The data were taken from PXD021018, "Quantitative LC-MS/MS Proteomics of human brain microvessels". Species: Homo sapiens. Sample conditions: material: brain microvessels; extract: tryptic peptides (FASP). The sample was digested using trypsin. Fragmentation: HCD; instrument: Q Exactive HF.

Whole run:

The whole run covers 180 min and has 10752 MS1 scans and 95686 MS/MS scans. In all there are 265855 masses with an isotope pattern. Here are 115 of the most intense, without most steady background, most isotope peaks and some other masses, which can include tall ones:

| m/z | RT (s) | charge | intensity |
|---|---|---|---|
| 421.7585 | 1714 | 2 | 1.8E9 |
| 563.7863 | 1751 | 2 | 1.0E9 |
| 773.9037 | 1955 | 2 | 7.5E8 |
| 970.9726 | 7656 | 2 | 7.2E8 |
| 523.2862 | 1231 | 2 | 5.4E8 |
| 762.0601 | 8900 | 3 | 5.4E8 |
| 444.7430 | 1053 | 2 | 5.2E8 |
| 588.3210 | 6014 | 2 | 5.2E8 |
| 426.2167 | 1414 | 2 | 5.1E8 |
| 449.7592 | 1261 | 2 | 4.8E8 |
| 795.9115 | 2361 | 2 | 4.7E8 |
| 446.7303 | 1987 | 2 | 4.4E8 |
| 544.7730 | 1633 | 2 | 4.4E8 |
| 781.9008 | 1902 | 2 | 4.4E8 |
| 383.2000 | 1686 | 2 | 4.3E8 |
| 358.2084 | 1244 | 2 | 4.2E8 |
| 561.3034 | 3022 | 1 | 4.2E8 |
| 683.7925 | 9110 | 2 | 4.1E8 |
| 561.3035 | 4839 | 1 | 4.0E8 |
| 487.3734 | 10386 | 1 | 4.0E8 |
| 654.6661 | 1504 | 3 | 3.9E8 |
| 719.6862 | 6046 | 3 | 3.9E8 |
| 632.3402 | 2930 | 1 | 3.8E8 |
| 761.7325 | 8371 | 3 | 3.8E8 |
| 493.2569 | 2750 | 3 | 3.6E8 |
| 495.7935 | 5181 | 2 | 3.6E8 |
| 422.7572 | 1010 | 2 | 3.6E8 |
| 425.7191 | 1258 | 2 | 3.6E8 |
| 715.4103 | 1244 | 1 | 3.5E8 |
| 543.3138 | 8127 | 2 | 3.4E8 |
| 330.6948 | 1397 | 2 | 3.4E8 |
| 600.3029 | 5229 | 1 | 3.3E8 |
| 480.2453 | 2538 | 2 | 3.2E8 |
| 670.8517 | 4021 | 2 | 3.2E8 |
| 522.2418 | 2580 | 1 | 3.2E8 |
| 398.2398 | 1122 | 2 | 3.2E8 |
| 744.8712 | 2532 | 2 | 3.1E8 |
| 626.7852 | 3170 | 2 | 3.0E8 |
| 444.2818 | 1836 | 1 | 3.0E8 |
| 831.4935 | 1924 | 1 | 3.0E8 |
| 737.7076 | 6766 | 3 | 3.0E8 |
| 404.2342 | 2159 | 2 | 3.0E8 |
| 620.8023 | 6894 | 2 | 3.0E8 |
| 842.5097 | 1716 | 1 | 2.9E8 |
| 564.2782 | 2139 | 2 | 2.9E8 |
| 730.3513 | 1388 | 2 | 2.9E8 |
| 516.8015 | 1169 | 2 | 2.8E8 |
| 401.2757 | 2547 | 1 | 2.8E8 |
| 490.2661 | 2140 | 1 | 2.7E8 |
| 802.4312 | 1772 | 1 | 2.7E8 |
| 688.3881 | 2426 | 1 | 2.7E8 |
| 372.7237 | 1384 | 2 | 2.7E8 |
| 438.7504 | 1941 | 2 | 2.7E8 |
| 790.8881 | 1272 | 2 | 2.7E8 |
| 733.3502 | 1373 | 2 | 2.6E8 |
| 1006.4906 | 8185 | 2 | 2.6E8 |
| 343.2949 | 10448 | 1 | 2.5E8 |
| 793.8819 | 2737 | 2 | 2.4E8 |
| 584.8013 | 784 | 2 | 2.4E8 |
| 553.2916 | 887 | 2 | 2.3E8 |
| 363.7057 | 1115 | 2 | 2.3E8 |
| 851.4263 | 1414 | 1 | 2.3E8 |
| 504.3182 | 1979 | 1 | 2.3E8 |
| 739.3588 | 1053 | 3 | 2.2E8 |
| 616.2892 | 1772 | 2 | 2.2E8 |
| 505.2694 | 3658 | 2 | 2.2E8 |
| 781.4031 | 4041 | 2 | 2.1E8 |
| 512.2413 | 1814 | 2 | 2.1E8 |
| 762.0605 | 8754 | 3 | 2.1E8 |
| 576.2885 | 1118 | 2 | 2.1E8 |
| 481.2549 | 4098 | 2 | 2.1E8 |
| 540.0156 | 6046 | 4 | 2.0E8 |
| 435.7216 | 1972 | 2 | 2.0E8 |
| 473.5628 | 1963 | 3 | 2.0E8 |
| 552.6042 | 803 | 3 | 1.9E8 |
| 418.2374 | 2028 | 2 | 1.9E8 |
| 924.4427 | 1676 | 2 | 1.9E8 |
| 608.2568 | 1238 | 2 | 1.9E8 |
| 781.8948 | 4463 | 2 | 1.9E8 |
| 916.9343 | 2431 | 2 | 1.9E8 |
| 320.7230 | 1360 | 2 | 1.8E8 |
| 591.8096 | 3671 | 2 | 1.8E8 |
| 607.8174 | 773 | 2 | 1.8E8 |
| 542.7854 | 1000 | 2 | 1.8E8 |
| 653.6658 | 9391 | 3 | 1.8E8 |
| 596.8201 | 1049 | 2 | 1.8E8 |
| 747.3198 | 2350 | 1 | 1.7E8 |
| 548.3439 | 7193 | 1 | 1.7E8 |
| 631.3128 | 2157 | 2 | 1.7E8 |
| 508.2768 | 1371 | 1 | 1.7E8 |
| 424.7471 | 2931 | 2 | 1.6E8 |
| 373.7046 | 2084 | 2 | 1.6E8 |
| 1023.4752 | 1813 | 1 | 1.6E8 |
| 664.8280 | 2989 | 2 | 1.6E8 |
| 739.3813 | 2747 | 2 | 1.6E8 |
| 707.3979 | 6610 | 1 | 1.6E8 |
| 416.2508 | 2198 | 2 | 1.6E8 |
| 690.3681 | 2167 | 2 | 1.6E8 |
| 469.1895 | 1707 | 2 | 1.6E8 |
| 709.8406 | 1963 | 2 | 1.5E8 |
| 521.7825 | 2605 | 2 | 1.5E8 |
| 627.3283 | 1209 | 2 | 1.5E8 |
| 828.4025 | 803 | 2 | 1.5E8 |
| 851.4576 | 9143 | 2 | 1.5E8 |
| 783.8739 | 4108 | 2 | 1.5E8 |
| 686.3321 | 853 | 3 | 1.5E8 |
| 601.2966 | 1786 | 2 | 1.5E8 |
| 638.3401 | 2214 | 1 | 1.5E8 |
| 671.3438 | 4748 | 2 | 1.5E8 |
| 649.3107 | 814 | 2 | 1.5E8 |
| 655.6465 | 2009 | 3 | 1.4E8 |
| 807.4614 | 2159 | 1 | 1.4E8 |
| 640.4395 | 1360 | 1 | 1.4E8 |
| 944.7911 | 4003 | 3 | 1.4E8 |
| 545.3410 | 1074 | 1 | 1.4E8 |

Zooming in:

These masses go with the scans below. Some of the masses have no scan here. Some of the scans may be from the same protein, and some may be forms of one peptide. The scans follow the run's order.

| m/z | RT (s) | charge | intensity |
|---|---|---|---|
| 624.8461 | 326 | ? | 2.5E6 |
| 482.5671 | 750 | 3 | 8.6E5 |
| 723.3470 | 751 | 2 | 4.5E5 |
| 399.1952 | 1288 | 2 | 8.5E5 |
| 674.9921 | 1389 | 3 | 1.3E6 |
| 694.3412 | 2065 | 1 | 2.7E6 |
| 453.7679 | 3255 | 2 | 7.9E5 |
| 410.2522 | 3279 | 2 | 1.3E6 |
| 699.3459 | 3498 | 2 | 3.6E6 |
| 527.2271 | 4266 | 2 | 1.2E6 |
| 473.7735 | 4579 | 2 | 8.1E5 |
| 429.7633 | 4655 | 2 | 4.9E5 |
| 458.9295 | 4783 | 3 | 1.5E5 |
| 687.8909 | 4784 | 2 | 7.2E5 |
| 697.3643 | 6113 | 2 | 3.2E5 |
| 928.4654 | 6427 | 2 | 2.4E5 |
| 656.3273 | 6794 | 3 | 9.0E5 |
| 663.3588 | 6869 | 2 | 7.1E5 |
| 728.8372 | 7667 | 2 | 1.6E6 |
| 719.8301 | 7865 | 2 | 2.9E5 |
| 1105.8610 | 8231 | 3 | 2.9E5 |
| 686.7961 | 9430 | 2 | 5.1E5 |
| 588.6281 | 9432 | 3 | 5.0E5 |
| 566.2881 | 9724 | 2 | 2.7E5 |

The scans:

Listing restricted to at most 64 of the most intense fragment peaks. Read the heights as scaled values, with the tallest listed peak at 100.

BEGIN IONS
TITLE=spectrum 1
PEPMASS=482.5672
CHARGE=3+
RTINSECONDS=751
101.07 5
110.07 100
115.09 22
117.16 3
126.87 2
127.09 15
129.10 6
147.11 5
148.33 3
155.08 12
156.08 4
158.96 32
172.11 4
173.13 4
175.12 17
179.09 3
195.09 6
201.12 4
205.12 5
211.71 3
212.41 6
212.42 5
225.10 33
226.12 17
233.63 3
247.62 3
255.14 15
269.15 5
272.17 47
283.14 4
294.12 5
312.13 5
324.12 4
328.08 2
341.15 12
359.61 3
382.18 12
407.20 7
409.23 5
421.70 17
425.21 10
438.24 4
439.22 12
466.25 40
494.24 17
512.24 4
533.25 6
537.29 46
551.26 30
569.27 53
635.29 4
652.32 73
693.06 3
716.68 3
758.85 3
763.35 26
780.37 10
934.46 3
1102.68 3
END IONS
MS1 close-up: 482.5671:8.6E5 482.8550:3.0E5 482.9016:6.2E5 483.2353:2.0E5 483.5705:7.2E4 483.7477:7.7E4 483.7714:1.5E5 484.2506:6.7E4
Peak annotations:
110.07,imm. H
652.32,y(6)
569.27,b(6)
272.17,y(2)
537.29,y(5)
466.25,y(4)
225.10,b(2)
551.26,b(6)-H2O
763.35,y(7)-NH3
175.12,y(1)
494.24,b(5)-H2O
226.12,int(PQ)
127.09,int(GP-CO)
255.14,y(2)-NH3
155.08,int(GP)
439.22,y(8)++
341.15,int(PQD)
382.18,y(7)-NH3++
425.21,b(4)
780.37,y(7)
407.20,b(4)-H2O
195.09,int(GH)
312.13,b(3)
269.15,y(5)++
101.07,imm. Q
409.23,y(3)
205.12,y(3)++
294.12,b(3)-H2O
512.24,b(5)
635.29,y(6)-NH3
173.13,int(SL-CO)
283.14,int(GPQ)
201.12,int(SL)
247.62,b(5)-H2O++
233.63,y(4)++
Suggested sequence: HSSLSGPQDAGHPR (confidence 99%)
Protein: Laminin subunit gamma-3 (LAMC3, Q9Y6N6)

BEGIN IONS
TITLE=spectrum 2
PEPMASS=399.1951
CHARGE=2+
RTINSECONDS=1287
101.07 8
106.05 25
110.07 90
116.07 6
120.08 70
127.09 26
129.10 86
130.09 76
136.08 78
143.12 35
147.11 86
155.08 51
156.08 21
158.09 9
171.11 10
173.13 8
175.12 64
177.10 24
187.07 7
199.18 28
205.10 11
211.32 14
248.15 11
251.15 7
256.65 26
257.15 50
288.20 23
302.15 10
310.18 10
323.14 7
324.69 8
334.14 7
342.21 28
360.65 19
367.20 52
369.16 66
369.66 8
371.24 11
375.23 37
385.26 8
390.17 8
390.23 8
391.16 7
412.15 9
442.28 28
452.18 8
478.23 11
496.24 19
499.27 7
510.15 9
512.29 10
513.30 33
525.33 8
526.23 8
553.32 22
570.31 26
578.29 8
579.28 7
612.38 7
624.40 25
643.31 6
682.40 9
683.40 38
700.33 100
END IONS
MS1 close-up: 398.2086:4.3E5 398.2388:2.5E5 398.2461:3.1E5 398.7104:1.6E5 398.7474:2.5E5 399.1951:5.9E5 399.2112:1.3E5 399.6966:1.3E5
Peak annotations:
700.33,y(6)
129.10,y(1)-H2O
147.11,y(1)
136.08,imm. Y
130.09,y(1)-NH3
120.08,imm. F
367.20,y(3)
155.08,b(2)
127.09,a(2)
496.24,y(4)
478.23,y(4)-H2O
310.18,y(2)
302.15,b(3)
334.14,int(GFE)
391.16,int(GFEG)
643.31,y(5)
Suggested sequence: PGFEGYK (confidence 99%)
Protein: Laminin subunit gamma-3 (LAMC3, Q9Y6N6)

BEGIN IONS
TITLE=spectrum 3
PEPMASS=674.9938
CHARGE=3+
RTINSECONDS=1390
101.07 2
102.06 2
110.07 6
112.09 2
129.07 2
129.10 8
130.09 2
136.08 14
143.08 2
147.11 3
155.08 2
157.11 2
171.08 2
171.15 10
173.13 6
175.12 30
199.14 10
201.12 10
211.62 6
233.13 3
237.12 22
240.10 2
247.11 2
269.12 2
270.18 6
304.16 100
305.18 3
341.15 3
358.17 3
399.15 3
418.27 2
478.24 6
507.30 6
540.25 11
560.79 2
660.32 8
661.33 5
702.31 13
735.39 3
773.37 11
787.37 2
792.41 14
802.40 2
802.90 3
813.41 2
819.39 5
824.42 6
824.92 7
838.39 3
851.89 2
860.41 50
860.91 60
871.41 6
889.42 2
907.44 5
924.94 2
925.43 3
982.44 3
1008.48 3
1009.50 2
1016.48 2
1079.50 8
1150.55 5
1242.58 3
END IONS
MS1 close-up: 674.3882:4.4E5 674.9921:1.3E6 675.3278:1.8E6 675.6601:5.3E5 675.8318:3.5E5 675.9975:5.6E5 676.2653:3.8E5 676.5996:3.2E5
Peak annotations:
304.16,y(2)
860.91,b(15)++ isotope
860.41,b(15)++
175.12,y(1)
237.12,a(2)
136.08,imm. Y
702.31,y(6)
773.37,y(13)++
660.32,y(11)++
478.24,b(4)
871.41,b(8)-H2O
661.33,b(11)++
802.90,b(14)++
399.15,int(PGED)
101.07,imm. Q
889.42,b(8)
112.09,imm. R-NH3
851.89,b(15)-NH3++
102.06,imm. E
157.11,y(1)-H2O
247.11,b(2)-H2O
924.94,b(16)++
155.08,int(PG)
Suggested sequence: TYGRPEGQYLRPGEDER (confidence 90%)
Protein: Laminin subunit gamma-3 (LAMC3, Q9Y6N6)

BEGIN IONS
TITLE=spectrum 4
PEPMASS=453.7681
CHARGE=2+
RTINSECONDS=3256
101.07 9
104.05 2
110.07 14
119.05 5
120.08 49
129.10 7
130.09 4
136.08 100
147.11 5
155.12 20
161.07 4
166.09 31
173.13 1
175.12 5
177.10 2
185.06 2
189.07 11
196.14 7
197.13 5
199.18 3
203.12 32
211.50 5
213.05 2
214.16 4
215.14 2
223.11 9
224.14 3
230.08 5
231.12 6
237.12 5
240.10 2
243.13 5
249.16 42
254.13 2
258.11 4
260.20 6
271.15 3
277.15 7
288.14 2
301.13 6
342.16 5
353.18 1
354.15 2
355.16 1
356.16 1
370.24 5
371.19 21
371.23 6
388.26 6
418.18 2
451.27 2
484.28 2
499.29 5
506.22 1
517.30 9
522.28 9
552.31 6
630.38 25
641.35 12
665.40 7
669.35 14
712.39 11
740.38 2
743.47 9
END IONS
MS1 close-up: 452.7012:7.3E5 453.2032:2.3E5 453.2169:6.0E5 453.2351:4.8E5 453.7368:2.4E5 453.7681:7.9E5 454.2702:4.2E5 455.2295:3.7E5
Peak annotations:
136.08,imm. Y
249.16,a(2)
630.38,y(5)
371.19,int(LEQ)
517.30,y(4)
101.07,imm. Q
743.47,y(6)
277.15,b(2)
129.10,y(1)-H2O
260.20,y(2)
371.23,y(3)-NH3
388.26,y(3)
147.11,y(1)
370.24,y(3)-H2O
499.29,y(4)-H2O
130.09,y(1)-NH3
484.28,int(LLEQ)
353.18,int(LEQ-H2O)
Suggested sequence: YLLEQIK (confidence 60%) or YLLEQLK (confidence 15%) or YIIEQIK (confidence 15%)
Protein: Endoplasmic reticulum metallopeptidase 1 (ERMP1, Q7Z2K6) (or a close relative)

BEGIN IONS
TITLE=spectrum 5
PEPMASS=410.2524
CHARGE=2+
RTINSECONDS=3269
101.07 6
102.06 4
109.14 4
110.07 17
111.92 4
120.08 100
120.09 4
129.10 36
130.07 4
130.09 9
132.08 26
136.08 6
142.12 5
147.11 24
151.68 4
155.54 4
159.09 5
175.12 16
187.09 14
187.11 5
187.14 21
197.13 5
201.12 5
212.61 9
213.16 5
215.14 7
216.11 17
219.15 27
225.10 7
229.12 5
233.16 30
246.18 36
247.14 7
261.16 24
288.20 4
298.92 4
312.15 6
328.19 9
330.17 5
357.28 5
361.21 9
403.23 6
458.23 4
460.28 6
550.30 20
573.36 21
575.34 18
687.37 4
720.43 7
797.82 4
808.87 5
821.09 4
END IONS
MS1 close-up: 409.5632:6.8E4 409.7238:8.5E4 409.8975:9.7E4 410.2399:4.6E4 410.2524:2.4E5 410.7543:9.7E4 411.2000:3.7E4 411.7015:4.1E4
Peak annotations:
120.08,imm. F
246.18,y(2)
129.10,y(1)-H2O
219.15,a(2)
147.11,y(1)
573.36,y(5)
130.09,y(1)-NH3
361.21,y(3)
328.19,int(IVD)
720.43,y(6)
247.14,b(2)
460.28,y(4)
Suggested sequence: VFIVDVK (confidence 99%)
Protein: Large ribosomal subunit protein uL23 (RPL23A, P62750)

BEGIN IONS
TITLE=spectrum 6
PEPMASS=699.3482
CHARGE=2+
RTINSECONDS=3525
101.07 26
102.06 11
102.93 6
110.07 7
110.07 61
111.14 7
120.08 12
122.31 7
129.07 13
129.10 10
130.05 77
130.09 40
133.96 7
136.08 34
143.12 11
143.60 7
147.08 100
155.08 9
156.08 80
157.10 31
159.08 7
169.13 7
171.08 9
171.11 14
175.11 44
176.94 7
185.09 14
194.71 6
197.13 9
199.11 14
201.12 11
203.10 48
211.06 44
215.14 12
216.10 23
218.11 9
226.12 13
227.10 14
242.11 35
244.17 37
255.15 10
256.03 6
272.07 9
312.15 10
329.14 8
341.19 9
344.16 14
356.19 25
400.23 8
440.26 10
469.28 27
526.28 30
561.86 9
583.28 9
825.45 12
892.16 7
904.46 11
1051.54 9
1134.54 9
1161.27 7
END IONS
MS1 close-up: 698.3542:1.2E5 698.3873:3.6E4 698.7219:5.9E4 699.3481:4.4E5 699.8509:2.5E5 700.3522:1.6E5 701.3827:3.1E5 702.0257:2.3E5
Peak annotations:
156.08,y(1)
110.07,imm. H
203.10,b(2)
175.11,a(2)
242.11,b(3)-H2O
526.28,y(9)++
469.28,y(4)
356.19,y(3)
185.09,b(2)-H2O
825.45,y(7)
102.06,imm. E
255.15,y(2)
1051.54,y(9)
583.28,int(PENEI)
329.14,b(4)-H2O
Suggested sequence: TTGSPENEILTVH (confidence 99%)
Protein: Endoplasmic reticulum metallopeptidase 1 (ERMP1, Q7Z2K6)

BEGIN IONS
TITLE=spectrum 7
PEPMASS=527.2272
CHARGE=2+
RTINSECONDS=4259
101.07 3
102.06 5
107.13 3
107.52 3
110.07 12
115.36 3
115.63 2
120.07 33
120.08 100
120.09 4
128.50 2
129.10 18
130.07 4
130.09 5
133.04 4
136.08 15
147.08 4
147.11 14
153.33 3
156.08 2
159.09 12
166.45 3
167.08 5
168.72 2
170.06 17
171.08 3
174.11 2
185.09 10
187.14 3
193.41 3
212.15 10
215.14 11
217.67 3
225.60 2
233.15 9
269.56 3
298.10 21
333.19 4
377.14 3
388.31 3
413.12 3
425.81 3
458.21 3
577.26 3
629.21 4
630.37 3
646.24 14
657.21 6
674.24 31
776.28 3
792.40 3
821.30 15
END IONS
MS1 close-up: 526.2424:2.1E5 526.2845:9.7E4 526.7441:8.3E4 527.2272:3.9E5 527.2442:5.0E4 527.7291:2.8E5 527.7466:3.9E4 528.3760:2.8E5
Peak annotations:
120.08,imm. F
120.07,y(1)
674.24,b(5)
298.10,b(2)
821.30,b(6)
646.24,a(5)
110.07,imm. H
215.14,y(2)-H2O
233.15,y(2)
657.21,b(5)-NH3
102.06,y(1)-H2O
133.04,a(1)
413.12,b(3)
377.14,int(DNF)
Suggested sequence: C(+57.02)HDNFFLT (confidence 98%)
Protein: Laminin subunit gamma-3 (LAMC3, Q9Y6N6)

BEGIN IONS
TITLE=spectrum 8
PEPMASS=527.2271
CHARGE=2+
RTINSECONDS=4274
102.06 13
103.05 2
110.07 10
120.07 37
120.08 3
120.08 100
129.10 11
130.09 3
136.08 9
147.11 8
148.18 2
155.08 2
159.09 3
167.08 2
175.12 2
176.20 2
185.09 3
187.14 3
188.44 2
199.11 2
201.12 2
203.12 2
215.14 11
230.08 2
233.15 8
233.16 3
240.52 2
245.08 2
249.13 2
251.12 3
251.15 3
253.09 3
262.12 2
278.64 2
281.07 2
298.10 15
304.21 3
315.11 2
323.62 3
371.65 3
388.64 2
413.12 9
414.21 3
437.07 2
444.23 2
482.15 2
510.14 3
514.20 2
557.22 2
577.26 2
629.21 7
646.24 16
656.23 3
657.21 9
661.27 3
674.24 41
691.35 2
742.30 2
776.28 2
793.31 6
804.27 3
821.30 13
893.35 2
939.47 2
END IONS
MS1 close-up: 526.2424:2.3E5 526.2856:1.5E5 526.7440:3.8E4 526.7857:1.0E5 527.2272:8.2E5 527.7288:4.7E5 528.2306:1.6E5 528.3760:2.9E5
The same precursor as scan 7 and at about the same time. The peaks in common include that scan's b(2), b(3), b(5), b(6), y(1) and y(2).
Peak annotations:
120.08,imm. F
674.24,b(5)
120.07,y(1)
646.24,a(5)
298.10,b(2)
821.30,b(6)
102.06,y(1)-H2O
215.14,y(2)-H2O
110.07,imm. H
413.12,b(3)
657.21,b(5)-NH3
233.15,y(2)
793.31,a(6)
804.27,b(6)-NH3
656.23,b(5)-H2O
253.09,int(HD)
510.14,b(4)-NH3
514.20,int(HDNF)
262.12,int(NF)
230.08,int(DN)
Suggested sequence: C(+57.02)HDNFFLT (confidence 98%)
Protein: Laminin subunit gamma-3 (LAMC3, Q9Y6N6)

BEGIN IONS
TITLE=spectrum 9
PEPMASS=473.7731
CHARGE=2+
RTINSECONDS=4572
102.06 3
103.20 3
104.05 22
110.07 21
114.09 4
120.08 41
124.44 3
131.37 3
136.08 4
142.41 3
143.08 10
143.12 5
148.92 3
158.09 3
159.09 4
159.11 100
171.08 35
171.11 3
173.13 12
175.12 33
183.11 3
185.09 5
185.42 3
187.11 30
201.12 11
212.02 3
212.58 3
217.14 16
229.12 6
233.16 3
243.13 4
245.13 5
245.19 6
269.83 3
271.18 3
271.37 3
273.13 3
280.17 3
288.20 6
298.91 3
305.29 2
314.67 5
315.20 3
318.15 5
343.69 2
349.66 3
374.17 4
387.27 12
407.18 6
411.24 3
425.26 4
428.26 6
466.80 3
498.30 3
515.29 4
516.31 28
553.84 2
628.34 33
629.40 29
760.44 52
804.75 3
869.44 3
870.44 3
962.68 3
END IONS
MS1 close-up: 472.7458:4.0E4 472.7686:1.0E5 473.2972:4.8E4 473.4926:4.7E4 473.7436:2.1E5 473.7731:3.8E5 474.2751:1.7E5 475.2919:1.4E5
Peak annotations:
159.11,a(2)
760.44,y(6)
175.12,y(1)
187.11,b(2)
629.40,y(5)
516.31,y(4)
104.05,imm. M
217.14,int(ML-CO)
387.27,y(3)
201.12,int(EV-CO)
288.20,y(2)
229.12,int(EV)
245.13,int(ML)
318.15,b(3)
374.17,int(MLE)
243.13,int(LE)
498.30,y(4)-H2O
102.06,imm. E
158.09,y(1)-NH3
271.18,y(2)-NH3
Suggested sequence: SVMLEVLR (confidence 99%)
Protein: Endoplasmic reticulum metallopeptidase 1 (ERMP1, Q7Z2K6)

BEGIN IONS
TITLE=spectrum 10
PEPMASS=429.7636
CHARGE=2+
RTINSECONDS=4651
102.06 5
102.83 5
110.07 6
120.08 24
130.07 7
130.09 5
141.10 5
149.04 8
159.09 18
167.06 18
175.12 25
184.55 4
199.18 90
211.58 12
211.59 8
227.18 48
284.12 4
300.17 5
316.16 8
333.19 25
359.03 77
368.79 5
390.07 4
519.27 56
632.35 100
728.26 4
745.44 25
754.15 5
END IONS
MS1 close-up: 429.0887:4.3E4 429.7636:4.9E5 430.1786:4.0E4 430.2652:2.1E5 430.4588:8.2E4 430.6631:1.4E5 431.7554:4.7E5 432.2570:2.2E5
Peak annotations:
632.35,y(5)
199.18,a(2)
519.27,y(4)
227.18,b(2)
745.44,y(6)
175.12,y(1)
333.19,y(3)
159.09,imm. W
316.16,y(3)-NH3
300.17,int(LW)
Suggested sequence: ILLWTGR (confidence 98%)
Protein: Protein FAM162B (FAM162B, Q5T6X4)

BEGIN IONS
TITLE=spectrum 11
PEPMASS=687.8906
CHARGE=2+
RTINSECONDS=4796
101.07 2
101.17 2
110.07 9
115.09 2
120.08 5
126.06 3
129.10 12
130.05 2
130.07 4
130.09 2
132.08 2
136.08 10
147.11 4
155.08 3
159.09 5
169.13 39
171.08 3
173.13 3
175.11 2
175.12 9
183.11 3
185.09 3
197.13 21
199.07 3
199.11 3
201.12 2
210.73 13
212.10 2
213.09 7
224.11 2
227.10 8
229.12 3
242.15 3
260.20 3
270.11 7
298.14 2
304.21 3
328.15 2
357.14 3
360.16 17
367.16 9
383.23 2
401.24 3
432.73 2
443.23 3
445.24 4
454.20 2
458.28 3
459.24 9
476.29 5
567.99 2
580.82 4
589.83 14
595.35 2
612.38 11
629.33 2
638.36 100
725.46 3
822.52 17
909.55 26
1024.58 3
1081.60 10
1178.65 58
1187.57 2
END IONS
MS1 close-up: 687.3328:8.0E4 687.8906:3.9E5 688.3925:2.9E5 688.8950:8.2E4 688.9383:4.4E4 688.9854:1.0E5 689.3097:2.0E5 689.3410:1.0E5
Peak annotations:
638.36,y(12)++
1178.65,y(11)
169.13,a(2)
909.55,y(8)
197.13,b(2)
822.52,y(7)
589.83,y(11)++
612.38,y(5)
1081.60,y(10)
367.16,int(PPGD)
175.12,y(1)
270.11,int(PGD)
580.82,y(11)-H2O++
357.14,int(PGDS)
155.08,int(PG)
1024.58,y(9)
185.09,int(SP)
242.15,int(QL)
725.46,y(6)
454.20,int(PPGDS)
101.07,imm. Q
Suggested sequence: VPPGDSPLPVQLR (confidence 99%)
Protein: Laminin subunit gamma-3 (LAMC3, Q9Y6N6)

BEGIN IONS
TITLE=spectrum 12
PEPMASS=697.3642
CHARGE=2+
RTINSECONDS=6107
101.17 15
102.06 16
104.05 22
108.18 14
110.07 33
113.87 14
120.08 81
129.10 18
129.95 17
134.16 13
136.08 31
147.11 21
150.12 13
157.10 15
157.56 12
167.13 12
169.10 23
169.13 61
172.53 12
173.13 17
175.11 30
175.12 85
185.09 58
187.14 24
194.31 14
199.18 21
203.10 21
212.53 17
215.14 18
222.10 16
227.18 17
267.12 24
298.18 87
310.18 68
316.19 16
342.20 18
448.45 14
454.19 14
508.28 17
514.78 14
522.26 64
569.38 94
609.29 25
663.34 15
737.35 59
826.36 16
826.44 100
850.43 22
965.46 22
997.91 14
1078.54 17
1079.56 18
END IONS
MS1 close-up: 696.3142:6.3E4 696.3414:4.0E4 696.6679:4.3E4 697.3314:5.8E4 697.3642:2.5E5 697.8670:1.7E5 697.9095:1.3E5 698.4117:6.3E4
Peak annotations:
298.18,b(3)-H2O
310.18,y(2)
522.26,y(4)
737.35,y(7)
185.09,b(2)-H2O
136.08,imm. Y
175.11,a(2)
609.29,y(5)
850.43,y(8)
965.46,y(9)
147.11,y(1)
203.10,b(2)
342.20,int(LLD)
129.10,y(1)-H2O
1078.54,y(10)
316.19,b(3)
Suggested sequence: TTLLDLGASPDYK (confidence 99%)
Protein: SH3 and multiple ankyrin repeat domains protein 3 (SHANK3, Q9BYB0)

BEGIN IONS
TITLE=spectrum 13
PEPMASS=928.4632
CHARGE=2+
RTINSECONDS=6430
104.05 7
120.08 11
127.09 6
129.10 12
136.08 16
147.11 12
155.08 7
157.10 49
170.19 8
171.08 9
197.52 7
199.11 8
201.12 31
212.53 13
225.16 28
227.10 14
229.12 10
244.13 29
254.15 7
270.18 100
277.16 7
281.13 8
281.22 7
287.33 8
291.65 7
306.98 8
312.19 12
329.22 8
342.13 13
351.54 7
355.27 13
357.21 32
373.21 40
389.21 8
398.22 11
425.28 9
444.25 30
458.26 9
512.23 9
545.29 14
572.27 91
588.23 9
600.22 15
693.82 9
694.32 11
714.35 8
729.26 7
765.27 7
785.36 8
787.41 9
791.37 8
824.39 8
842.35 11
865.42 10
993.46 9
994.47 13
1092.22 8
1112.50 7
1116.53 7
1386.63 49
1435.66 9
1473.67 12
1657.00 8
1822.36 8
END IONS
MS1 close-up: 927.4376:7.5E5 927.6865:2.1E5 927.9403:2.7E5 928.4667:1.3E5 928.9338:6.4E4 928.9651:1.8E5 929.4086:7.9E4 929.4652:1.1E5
Peak annotations:
270.18,b(3)
1386.63,y(12)
157.10,b(2)
373.21,y(3)
444.25,y(4)
600.22,int(PEDEE)
545.29,y(5)
342.13,int(PED)
147.11,y(1)
1473.67,y(13)
129.10,a(2)
694.32,y(12)++ isotope
693.82,y(12)++
787.41,y(7)
785.36,y(14)-NH3++
729.26,int(PEDEEE)
Suggested sequence: GVLLSPEDEEELTAPEK (confidence 99%)
Protein: Laminin subunit gamma-3 (LAMC3, Q9Y6N6)

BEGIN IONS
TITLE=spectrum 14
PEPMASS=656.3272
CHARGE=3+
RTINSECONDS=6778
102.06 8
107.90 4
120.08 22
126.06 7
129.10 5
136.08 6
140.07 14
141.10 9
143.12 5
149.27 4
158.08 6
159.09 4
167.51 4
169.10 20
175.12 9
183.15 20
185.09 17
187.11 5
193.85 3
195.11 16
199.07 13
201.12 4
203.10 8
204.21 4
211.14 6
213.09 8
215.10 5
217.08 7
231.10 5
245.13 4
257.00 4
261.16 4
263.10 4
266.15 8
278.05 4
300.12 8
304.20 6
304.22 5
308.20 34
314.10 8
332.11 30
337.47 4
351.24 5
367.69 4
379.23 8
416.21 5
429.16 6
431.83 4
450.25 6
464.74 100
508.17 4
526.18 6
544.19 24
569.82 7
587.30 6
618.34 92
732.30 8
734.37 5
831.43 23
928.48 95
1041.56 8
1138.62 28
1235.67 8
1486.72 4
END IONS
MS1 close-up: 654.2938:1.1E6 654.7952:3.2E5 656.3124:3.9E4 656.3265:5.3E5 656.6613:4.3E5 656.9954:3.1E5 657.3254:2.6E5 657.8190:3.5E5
Peak annotations:
464.74,y(7)++
928.48,y(7)
618.34,y(10)++
308.20,int(PPL)
332.11,int(SED)
1138.62,y(9)
544.19,b(5)-H2O
831.43,y(6)
120.08,imm. F
169.10,int(AP)
183.15,int(PL-CO)
195.11,int(PP)
199.07,int(SE-H2O)
175.12,y(1)
141.10,int(AP-CO)
1235.67,y(10)
102.06,a(1)
266.15,int(APP)
379.23,int(APPL)
314.10,int(SED-H2O)
213.09,b(2)-H2O
203.10,a(2)
1041.56,y(8)
300.12,b(3)-H2O
732.30,b(7)
217.08,int(SE)
569.82,y(9)++
429.16,b(4)-H2O
450.25,y(3)
211.14,int(PL)
587.30,y(4)
187.11,int(DV-CO)
416.21,y(6)++
231.10,b(2)
734.37,y(5)
215.10,int(DV)
367.69,y(5)++
Suggested sequence: ETSEDVAPPLPPFHFQR (confidence 99%)
Protein: Laminin subunit gamma-3 (LAMC3, Q9Y6N6)

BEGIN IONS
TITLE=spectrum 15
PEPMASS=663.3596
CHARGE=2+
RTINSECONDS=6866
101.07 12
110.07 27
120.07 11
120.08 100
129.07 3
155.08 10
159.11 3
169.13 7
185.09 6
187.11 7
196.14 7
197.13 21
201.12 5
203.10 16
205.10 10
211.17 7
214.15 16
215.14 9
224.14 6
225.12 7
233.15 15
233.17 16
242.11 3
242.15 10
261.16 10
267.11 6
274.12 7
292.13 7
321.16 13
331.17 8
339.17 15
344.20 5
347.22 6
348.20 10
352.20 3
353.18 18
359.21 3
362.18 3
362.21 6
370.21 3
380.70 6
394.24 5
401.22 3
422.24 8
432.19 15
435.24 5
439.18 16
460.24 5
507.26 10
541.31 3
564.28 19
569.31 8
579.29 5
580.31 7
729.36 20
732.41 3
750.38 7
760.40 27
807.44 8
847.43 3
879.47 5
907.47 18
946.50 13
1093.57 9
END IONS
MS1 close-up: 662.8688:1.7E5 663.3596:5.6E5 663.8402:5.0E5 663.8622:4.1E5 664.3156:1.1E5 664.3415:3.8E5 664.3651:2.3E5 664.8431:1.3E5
Peak annotations:
120.08,imm. F
353.18,int(PSPA)
339.17,int(SPGP)
233.15,y(2)
946.50,b(11)
120.07,y(1)
507.26,b(6)-H2O
1093.57,b(12)
215.14,y(2)-H2O
422.24,int(PAGPV)
569.31,int(PAGPVF)
750.38,b(9)
187.11,b(2)
362.21,y(3)-H2O
344.20,int(PVF)
401.22,int(GPVF)
242.11,int(SPG)
159.11,a(2)
847.43,b(10)
Suggested sequence: VSPGPSPAGPVFLT (confidence 90%)
Protein: Laminin subunit gamma-3 (LAMC3, Q9Y6N6)

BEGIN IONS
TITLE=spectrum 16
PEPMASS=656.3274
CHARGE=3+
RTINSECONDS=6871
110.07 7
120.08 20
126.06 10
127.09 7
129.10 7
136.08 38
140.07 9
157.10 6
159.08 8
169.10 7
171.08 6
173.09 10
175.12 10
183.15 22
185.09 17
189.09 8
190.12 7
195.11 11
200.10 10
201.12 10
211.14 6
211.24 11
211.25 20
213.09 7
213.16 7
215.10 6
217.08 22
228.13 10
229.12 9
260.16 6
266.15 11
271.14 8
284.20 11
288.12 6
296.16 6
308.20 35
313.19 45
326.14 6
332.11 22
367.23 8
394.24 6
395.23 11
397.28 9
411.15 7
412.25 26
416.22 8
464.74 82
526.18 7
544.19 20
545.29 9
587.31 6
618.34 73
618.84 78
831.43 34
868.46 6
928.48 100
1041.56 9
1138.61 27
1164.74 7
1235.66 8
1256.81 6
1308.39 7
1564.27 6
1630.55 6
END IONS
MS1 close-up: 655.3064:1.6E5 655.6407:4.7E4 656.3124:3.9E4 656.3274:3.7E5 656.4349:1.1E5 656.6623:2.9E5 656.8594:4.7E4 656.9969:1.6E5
Same precursor as scan 14, but 2 min later. The peaks in common include scan 14's y(6), y(6)++, y(7), y(7)++, y(8), y(9), y(10) and y(10)++.
Peak annotations:
928.48,y(7)
464.74,y(7)++
618.84,y(10)++ isotope
618.34,y(10)++
308.20,int(PPL)
831.43,y(6)
1138.61,y(9)
332.11,int(SED)
544.19,b(5)-H2O
120.08,imm. F
266.15,int(APP)
175.12,y(1)
1041.56,y(8)
1235.66,y(10)
416.22,y(6)++
213.09,b(2)-H2O
110.07,imm. H
587.31,y(4)
Suggested sequence: ETSEDVAPPLPPFHFQR (confidence 90%)
Protein: Laminin subunit gamma-3 (LAMC3, Q9Y6N6)

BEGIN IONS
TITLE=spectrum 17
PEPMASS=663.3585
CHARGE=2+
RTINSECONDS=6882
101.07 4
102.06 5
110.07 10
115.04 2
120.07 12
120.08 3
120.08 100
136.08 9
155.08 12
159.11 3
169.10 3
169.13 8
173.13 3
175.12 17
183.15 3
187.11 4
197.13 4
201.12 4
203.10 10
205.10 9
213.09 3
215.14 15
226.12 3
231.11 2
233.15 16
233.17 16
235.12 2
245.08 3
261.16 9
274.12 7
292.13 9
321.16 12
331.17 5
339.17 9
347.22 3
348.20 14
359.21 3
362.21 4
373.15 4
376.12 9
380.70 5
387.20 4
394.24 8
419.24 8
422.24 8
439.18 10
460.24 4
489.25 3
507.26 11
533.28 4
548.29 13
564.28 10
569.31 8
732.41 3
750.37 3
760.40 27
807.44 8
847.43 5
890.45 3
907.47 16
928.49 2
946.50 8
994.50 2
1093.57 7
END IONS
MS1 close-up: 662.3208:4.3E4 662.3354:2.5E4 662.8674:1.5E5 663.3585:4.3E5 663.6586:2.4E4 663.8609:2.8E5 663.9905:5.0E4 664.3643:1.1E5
The same precursor as scan 15 and at about the same time. Recurring here: scan 15's b(2), b(9), b(10), b(11), b(12), y(1) and y(2).
Peak annotations:
120.08,imm. F
233.15,y(2)
215.14,y(2)-H2O
120.07,y(1)
507.26,b(6)-H2O
339.17,int(SPGP)
569.31,int(PAGPVF)
422.24,int(PAGPV)
946.50,b(11)
1093.57,b(12)
102.06,y(1)-H2O
847.43,b(10)
362.21,y(3)-H2O
187.11,b(2)
226.12,int(PAG)
159.11,a(2)
169.10,b(2)-H2O
750.37,b(9)
928.49,b(11)-H2O
Suggested sequence: VSPGPSPAGPVFLT (confidence 90%)
Protein: Laminin subunit gamma-3 (LAMC3, Q9Y6N6)

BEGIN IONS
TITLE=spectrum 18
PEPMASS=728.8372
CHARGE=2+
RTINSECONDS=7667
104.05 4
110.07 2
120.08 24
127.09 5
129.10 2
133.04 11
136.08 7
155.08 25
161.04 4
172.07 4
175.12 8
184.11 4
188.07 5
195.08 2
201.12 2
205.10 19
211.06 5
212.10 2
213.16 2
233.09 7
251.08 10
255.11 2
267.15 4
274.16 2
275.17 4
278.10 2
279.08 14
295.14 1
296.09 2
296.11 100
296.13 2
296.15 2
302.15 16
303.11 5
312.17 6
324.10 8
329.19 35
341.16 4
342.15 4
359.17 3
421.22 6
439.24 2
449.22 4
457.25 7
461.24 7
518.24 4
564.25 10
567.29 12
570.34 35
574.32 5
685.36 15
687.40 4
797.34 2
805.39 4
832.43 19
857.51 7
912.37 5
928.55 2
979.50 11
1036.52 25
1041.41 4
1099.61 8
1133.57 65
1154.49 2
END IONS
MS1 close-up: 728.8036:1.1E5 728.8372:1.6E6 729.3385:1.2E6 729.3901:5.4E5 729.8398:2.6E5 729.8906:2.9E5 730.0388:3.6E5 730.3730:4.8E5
Peak annotations:
296.11,a(2)
1133.57,y(10)
329.19,y(3)
570.34,y(5)
155.08,int(PG)
1036.52,y(9)
120.08,imm. F
205.10,int(GF)
832.43,y(7)
302.15,int(PGF)
685.36,y(6)
567.29,y(10)++
133.04,a(1)
979.50,y(8)
564.25,int(PGFFD)
175.12,y(1)
324.10,b(2)
457.25,y(4)
136.08,imm. Y
312.17,y(3)-NH3
127.09,int(PG-CO)
267.15,int(FF-CO)
449.22,int(PGFF)
439.24,y(4)-H2O
295.14,int(FF)
Suggested sequence: C(+57.02)YPGFFDLQPGR (confidence 99%)
Protein: Laminin subunit gamma-3 (LAMC3, Q9Y6N6)

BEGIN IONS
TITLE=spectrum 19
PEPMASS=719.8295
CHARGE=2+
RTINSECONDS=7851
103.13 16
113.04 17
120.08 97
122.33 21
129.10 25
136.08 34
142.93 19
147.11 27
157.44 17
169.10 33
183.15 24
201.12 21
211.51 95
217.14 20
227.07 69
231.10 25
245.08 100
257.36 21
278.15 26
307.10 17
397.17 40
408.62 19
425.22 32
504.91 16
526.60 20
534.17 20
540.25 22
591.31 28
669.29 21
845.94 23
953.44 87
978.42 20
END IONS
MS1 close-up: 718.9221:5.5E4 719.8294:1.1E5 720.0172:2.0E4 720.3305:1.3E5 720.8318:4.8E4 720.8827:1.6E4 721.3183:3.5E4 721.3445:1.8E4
Peak annotations:
245.08,b(2)
120.08,imm. F
953.44,y(8)
227.07,b(2)-H2O
397.17,b(4)-H2O
425.22,y(3)
147.11,y(1)
278.15,y(2)
129.10,y(1)-H2O
540.25,y(4)
669.29,y(5)
Suggested sequence: EDLGAGNLEDFMK (confidence 99%)
Protein: GTPase IMAP family member 8 (GIMAP8, Q8ND71)

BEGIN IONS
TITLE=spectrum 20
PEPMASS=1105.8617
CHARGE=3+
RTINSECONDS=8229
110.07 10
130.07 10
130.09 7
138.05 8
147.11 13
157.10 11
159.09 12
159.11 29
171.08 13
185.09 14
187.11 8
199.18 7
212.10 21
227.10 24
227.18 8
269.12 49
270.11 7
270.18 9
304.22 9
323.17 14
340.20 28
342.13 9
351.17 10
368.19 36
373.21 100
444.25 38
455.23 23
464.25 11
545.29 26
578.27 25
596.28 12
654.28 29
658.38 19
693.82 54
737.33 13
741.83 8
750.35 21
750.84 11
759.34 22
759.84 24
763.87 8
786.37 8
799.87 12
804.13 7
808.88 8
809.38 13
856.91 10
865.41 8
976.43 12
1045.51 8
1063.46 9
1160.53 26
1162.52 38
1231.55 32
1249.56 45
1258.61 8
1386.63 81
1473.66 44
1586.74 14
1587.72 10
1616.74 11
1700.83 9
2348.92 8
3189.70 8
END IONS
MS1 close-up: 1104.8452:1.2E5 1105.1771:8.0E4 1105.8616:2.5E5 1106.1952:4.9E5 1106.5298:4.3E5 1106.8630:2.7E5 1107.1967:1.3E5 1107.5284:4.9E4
Compared with scan 13, the neutral mass is about 1459.65 Da heavier. Recurring here: scan 13's y(1), y(3), y(4), y(5), y(12), y(12)++ and y(13). Shifted by that mass: that scan's b(2) to 1616.74 (b(16) here).
Peak annotations:
373.21,y(3)
1386.63,y(12)
693.82,y(12)++
269.12,int(PNG)
1249.56,b(12)
1473.66,y(13)
444.25,y(4)
1162.52,b(11)
368.19,int(PNGV)
1231.55,b(12)-H2O
654.28,b(7)
159.11,a(2)
545.29,y(5)
1160.53,y(10)
227.10,int(PE)
759.84,b(15)++ isotope
759.34,b(15)++
212.10,int(PN)
658.38,y(6)
185.09,int(SP)
323.17,int(PPQ)
1586.74,y(14)
737.33,y(13)++
147.11,y(1)
809.38,b(16)++ isotope
799.87,b(16)-H2O++
596.28,int(PPQWS)
159.09,imm. W
157.10,int(VG)
1616.74,b(16)
110.07,imm. H
856.91,b(17)-NH3++
270.18,int(GVL)
342.13,int(PED)
187.11,b(2)
1045.51,y(9)
865.41,b(17)++
227.18,int(LL)
808.88,b(16)++
130.09,y(1)-NH3
199.18,int(LL-CO)
Suggested sequence: SVGGSEHPPQWSPNGVLLSPEDEEELTAPEK (confidence 99%)
Protein: Laminin subunit gamma-3 (LAMC3, Q9Y6N6)

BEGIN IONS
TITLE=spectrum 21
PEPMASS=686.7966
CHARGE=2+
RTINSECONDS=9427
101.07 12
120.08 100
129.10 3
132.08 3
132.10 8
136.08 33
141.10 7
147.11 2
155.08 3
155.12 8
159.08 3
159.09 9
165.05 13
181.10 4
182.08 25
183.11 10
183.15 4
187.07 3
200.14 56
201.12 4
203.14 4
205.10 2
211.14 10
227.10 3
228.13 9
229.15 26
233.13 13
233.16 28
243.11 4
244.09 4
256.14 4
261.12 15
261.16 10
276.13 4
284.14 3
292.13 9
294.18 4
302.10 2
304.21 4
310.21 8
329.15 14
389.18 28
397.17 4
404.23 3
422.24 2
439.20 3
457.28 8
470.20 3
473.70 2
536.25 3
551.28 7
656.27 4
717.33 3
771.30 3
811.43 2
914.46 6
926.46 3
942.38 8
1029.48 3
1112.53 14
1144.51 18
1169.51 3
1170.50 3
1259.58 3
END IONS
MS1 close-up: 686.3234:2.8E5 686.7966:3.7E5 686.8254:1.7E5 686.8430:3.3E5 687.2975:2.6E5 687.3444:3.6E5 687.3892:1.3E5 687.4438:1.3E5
Peak annotations:
120.08,imm. F
136.08,imm. Y
389.18,int(PYQ)
182.08,y(1)
329.15,y(2)
101.07,imm. Q
159.09,imm. W
244.09,b(3)
656.27,b(6)
470.20,int(GPWE)
187.07,b(2)
439.20,y(3)-H2O
536.25,int(PYQF)
159.08,a(2)
717.33,y(5)
Suggested sequence: ADGPWEPYQFY (confidence 75%) or another sequence or form (confidence 25%)
Protein: Laminin subunit gamma-3 (LAMC3, Q9Y6N6), if the peptide is right

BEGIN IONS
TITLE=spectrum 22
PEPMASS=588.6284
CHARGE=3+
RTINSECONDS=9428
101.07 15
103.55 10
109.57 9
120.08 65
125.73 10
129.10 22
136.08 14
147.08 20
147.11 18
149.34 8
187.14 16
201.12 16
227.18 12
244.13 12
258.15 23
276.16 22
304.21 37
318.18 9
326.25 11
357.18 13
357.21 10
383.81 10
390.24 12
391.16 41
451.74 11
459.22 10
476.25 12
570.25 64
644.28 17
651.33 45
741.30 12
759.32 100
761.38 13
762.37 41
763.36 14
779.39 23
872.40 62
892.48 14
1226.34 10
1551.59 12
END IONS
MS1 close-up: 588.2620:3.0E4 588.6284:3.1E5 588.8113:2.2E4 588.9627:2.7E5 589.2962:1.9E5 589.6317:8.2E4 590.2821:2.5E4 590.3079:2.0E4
Peak annotations:
759.32,b(7)
120.08,imm. F
872.40,b(8)
651.33,y(5)
762.37,y(6)-NH3
391.16,int(QDF)
258.15,y(2)-H2O
779.39,y(6)
276.16,y(2)
129.10,y(1)-H2O
147.11,y(1)
644.28,b(6)
101.07,imm. Q
892.48,y(7)
357.18,int(LQD)
761.38,y(6)-H2O
741.30,b(7)-H2O
244.13,b(2)
227.18,int(LL)
Suggested sequence: KDDLGDDLLQDFIEK (confidence 99%)
Protein: GTPase IMAP family member 8 (GIMAP8, Q8ND71)

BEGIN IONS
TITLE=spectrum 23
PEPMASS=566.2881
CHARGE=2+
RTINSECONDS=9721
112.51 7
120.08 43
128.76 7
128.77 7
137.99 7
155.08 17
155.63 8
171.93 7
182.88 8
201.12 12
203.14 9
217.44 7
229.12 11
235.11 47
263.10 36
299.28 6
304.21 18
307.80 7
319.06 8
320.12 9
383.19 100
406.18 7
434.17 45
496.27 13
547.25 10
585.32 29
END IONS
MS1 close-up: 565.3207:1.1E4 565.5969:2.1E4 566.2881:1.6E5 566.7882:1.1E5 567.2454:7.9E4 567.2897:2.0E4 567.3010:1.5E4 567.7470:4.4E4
Peak annotations:
383.19,int(PGID)
235.11,a(2)
434.17,b(4)
120.08,imm. F
263.10,b(2)
585.32,y(6)
155.08,int(PG)
496.27,int(PGIDL)
201.12,int(ID-CO)
229.12,int(ID)
547.25,b(5)
320.12,b(3)
203.14,y(2)
Suggested sequence: DFGNIPGIDLA (confidence 99%)
Protein: Endoplasmic reticulum metallopeptidase 1 (ERMP1, Q7Z2K6)

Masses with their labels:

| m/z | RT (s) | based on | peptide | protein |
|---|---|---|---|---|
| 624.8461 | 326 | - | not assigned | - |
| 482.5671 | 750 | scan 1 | HSSLSGPQDAGHPR | LAMC3 |
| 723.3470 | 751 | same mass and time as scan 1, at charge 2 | HSSLSGPQDAGHPR | LAMC3 |
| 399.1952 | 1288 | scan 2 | PGFEGYK | LAMC3 |
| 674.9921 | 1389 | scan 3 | TYGRPEGQYLRPGEDER | LAMC3 |
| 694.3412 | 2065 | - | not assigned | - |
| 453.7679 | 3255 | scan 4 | YLLEQIK (I or L uncertain) | ERMP1 (or a close relative) |
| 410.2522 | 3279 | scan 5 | VFIVDVK | RPL23A |
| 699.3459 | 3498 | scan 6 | TTGSPENEILTVH | ERMP1 |
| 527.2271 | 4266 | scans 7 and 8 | C(+57.02)HDNFFLT | LAMC3 |
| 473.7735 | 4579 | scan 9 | SVMLEVLR | ERMP1 |
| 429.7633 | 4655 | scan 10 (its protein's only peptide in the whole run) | ILLWTGR | FAM162B (rests on one peptide) |
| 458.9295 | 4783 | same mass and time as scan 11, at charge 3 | VPPGDSPLPVQLR | LAMC3 |
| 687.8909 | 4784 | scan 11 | VPPGDSPLPVQLR | LAMC3 |
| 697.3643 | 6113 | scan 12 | TTLLDLGASPDYK | SHANK3 |
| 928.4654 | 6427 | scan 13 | GVLLSPEDEEELTAPEK | LAMC3 |
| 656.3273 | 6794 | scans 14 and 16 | ETSEDVAPPLPPFHFQR | LAMC3 |
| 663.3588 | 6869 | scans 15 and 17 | VSPGPSPAGPVFLT | LAMC3 |
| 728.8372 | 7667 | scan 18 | C(+57.02)YPGFFDLQPGR | LAMC3 |
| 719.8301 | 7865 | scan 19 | EDLGAGNLEDFMK | GIMAP8 |
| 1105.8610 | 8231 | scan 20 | SVGGSEHPPQWSPNGVLLSPEDEEELTAPEK | LAMC3 |
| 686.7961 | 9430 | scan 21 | ADGPWEPYQFY (uncertain) | LAMC3, if the peptide is right |
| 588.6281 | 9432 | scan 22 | KDDLGDDLLQDFIEK | GIMAP8 |
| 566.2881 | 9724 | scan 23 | DFGNIPGIDLA | ERMP1 |

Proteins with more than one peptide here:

- Scans 1, 2, 3, 7, 8, 11, 13, 14, 15, 16, 17, 18 and 20: 10 peptides of Laminin subunit gamma-3 (LAMC3, Q9Y6N6). These scans cover residues 170-186, 515-545, 564-576, 588-601, 611-627, 639-652, 901-912, 987-993 and 997-1004 of its 1575 residues. Scan 21 may belong here too.
- Scans 4, 6, 9 and 23: 4 peptides of Endoplasmic reticulum metallopeptidase 1 (ERMP1, Q7Z2K6). These scans cover residues 126-145, 223-230 and 335-345 of its 904 residues. 1 of the peptides could also come from a close relative.
- Scans 19 and 22: 2 peptides of GTPase IMAP family member 8 (GIMAP8, Q8ND71). These scans cover residues 136-150 and 568-580 of its 665 residues.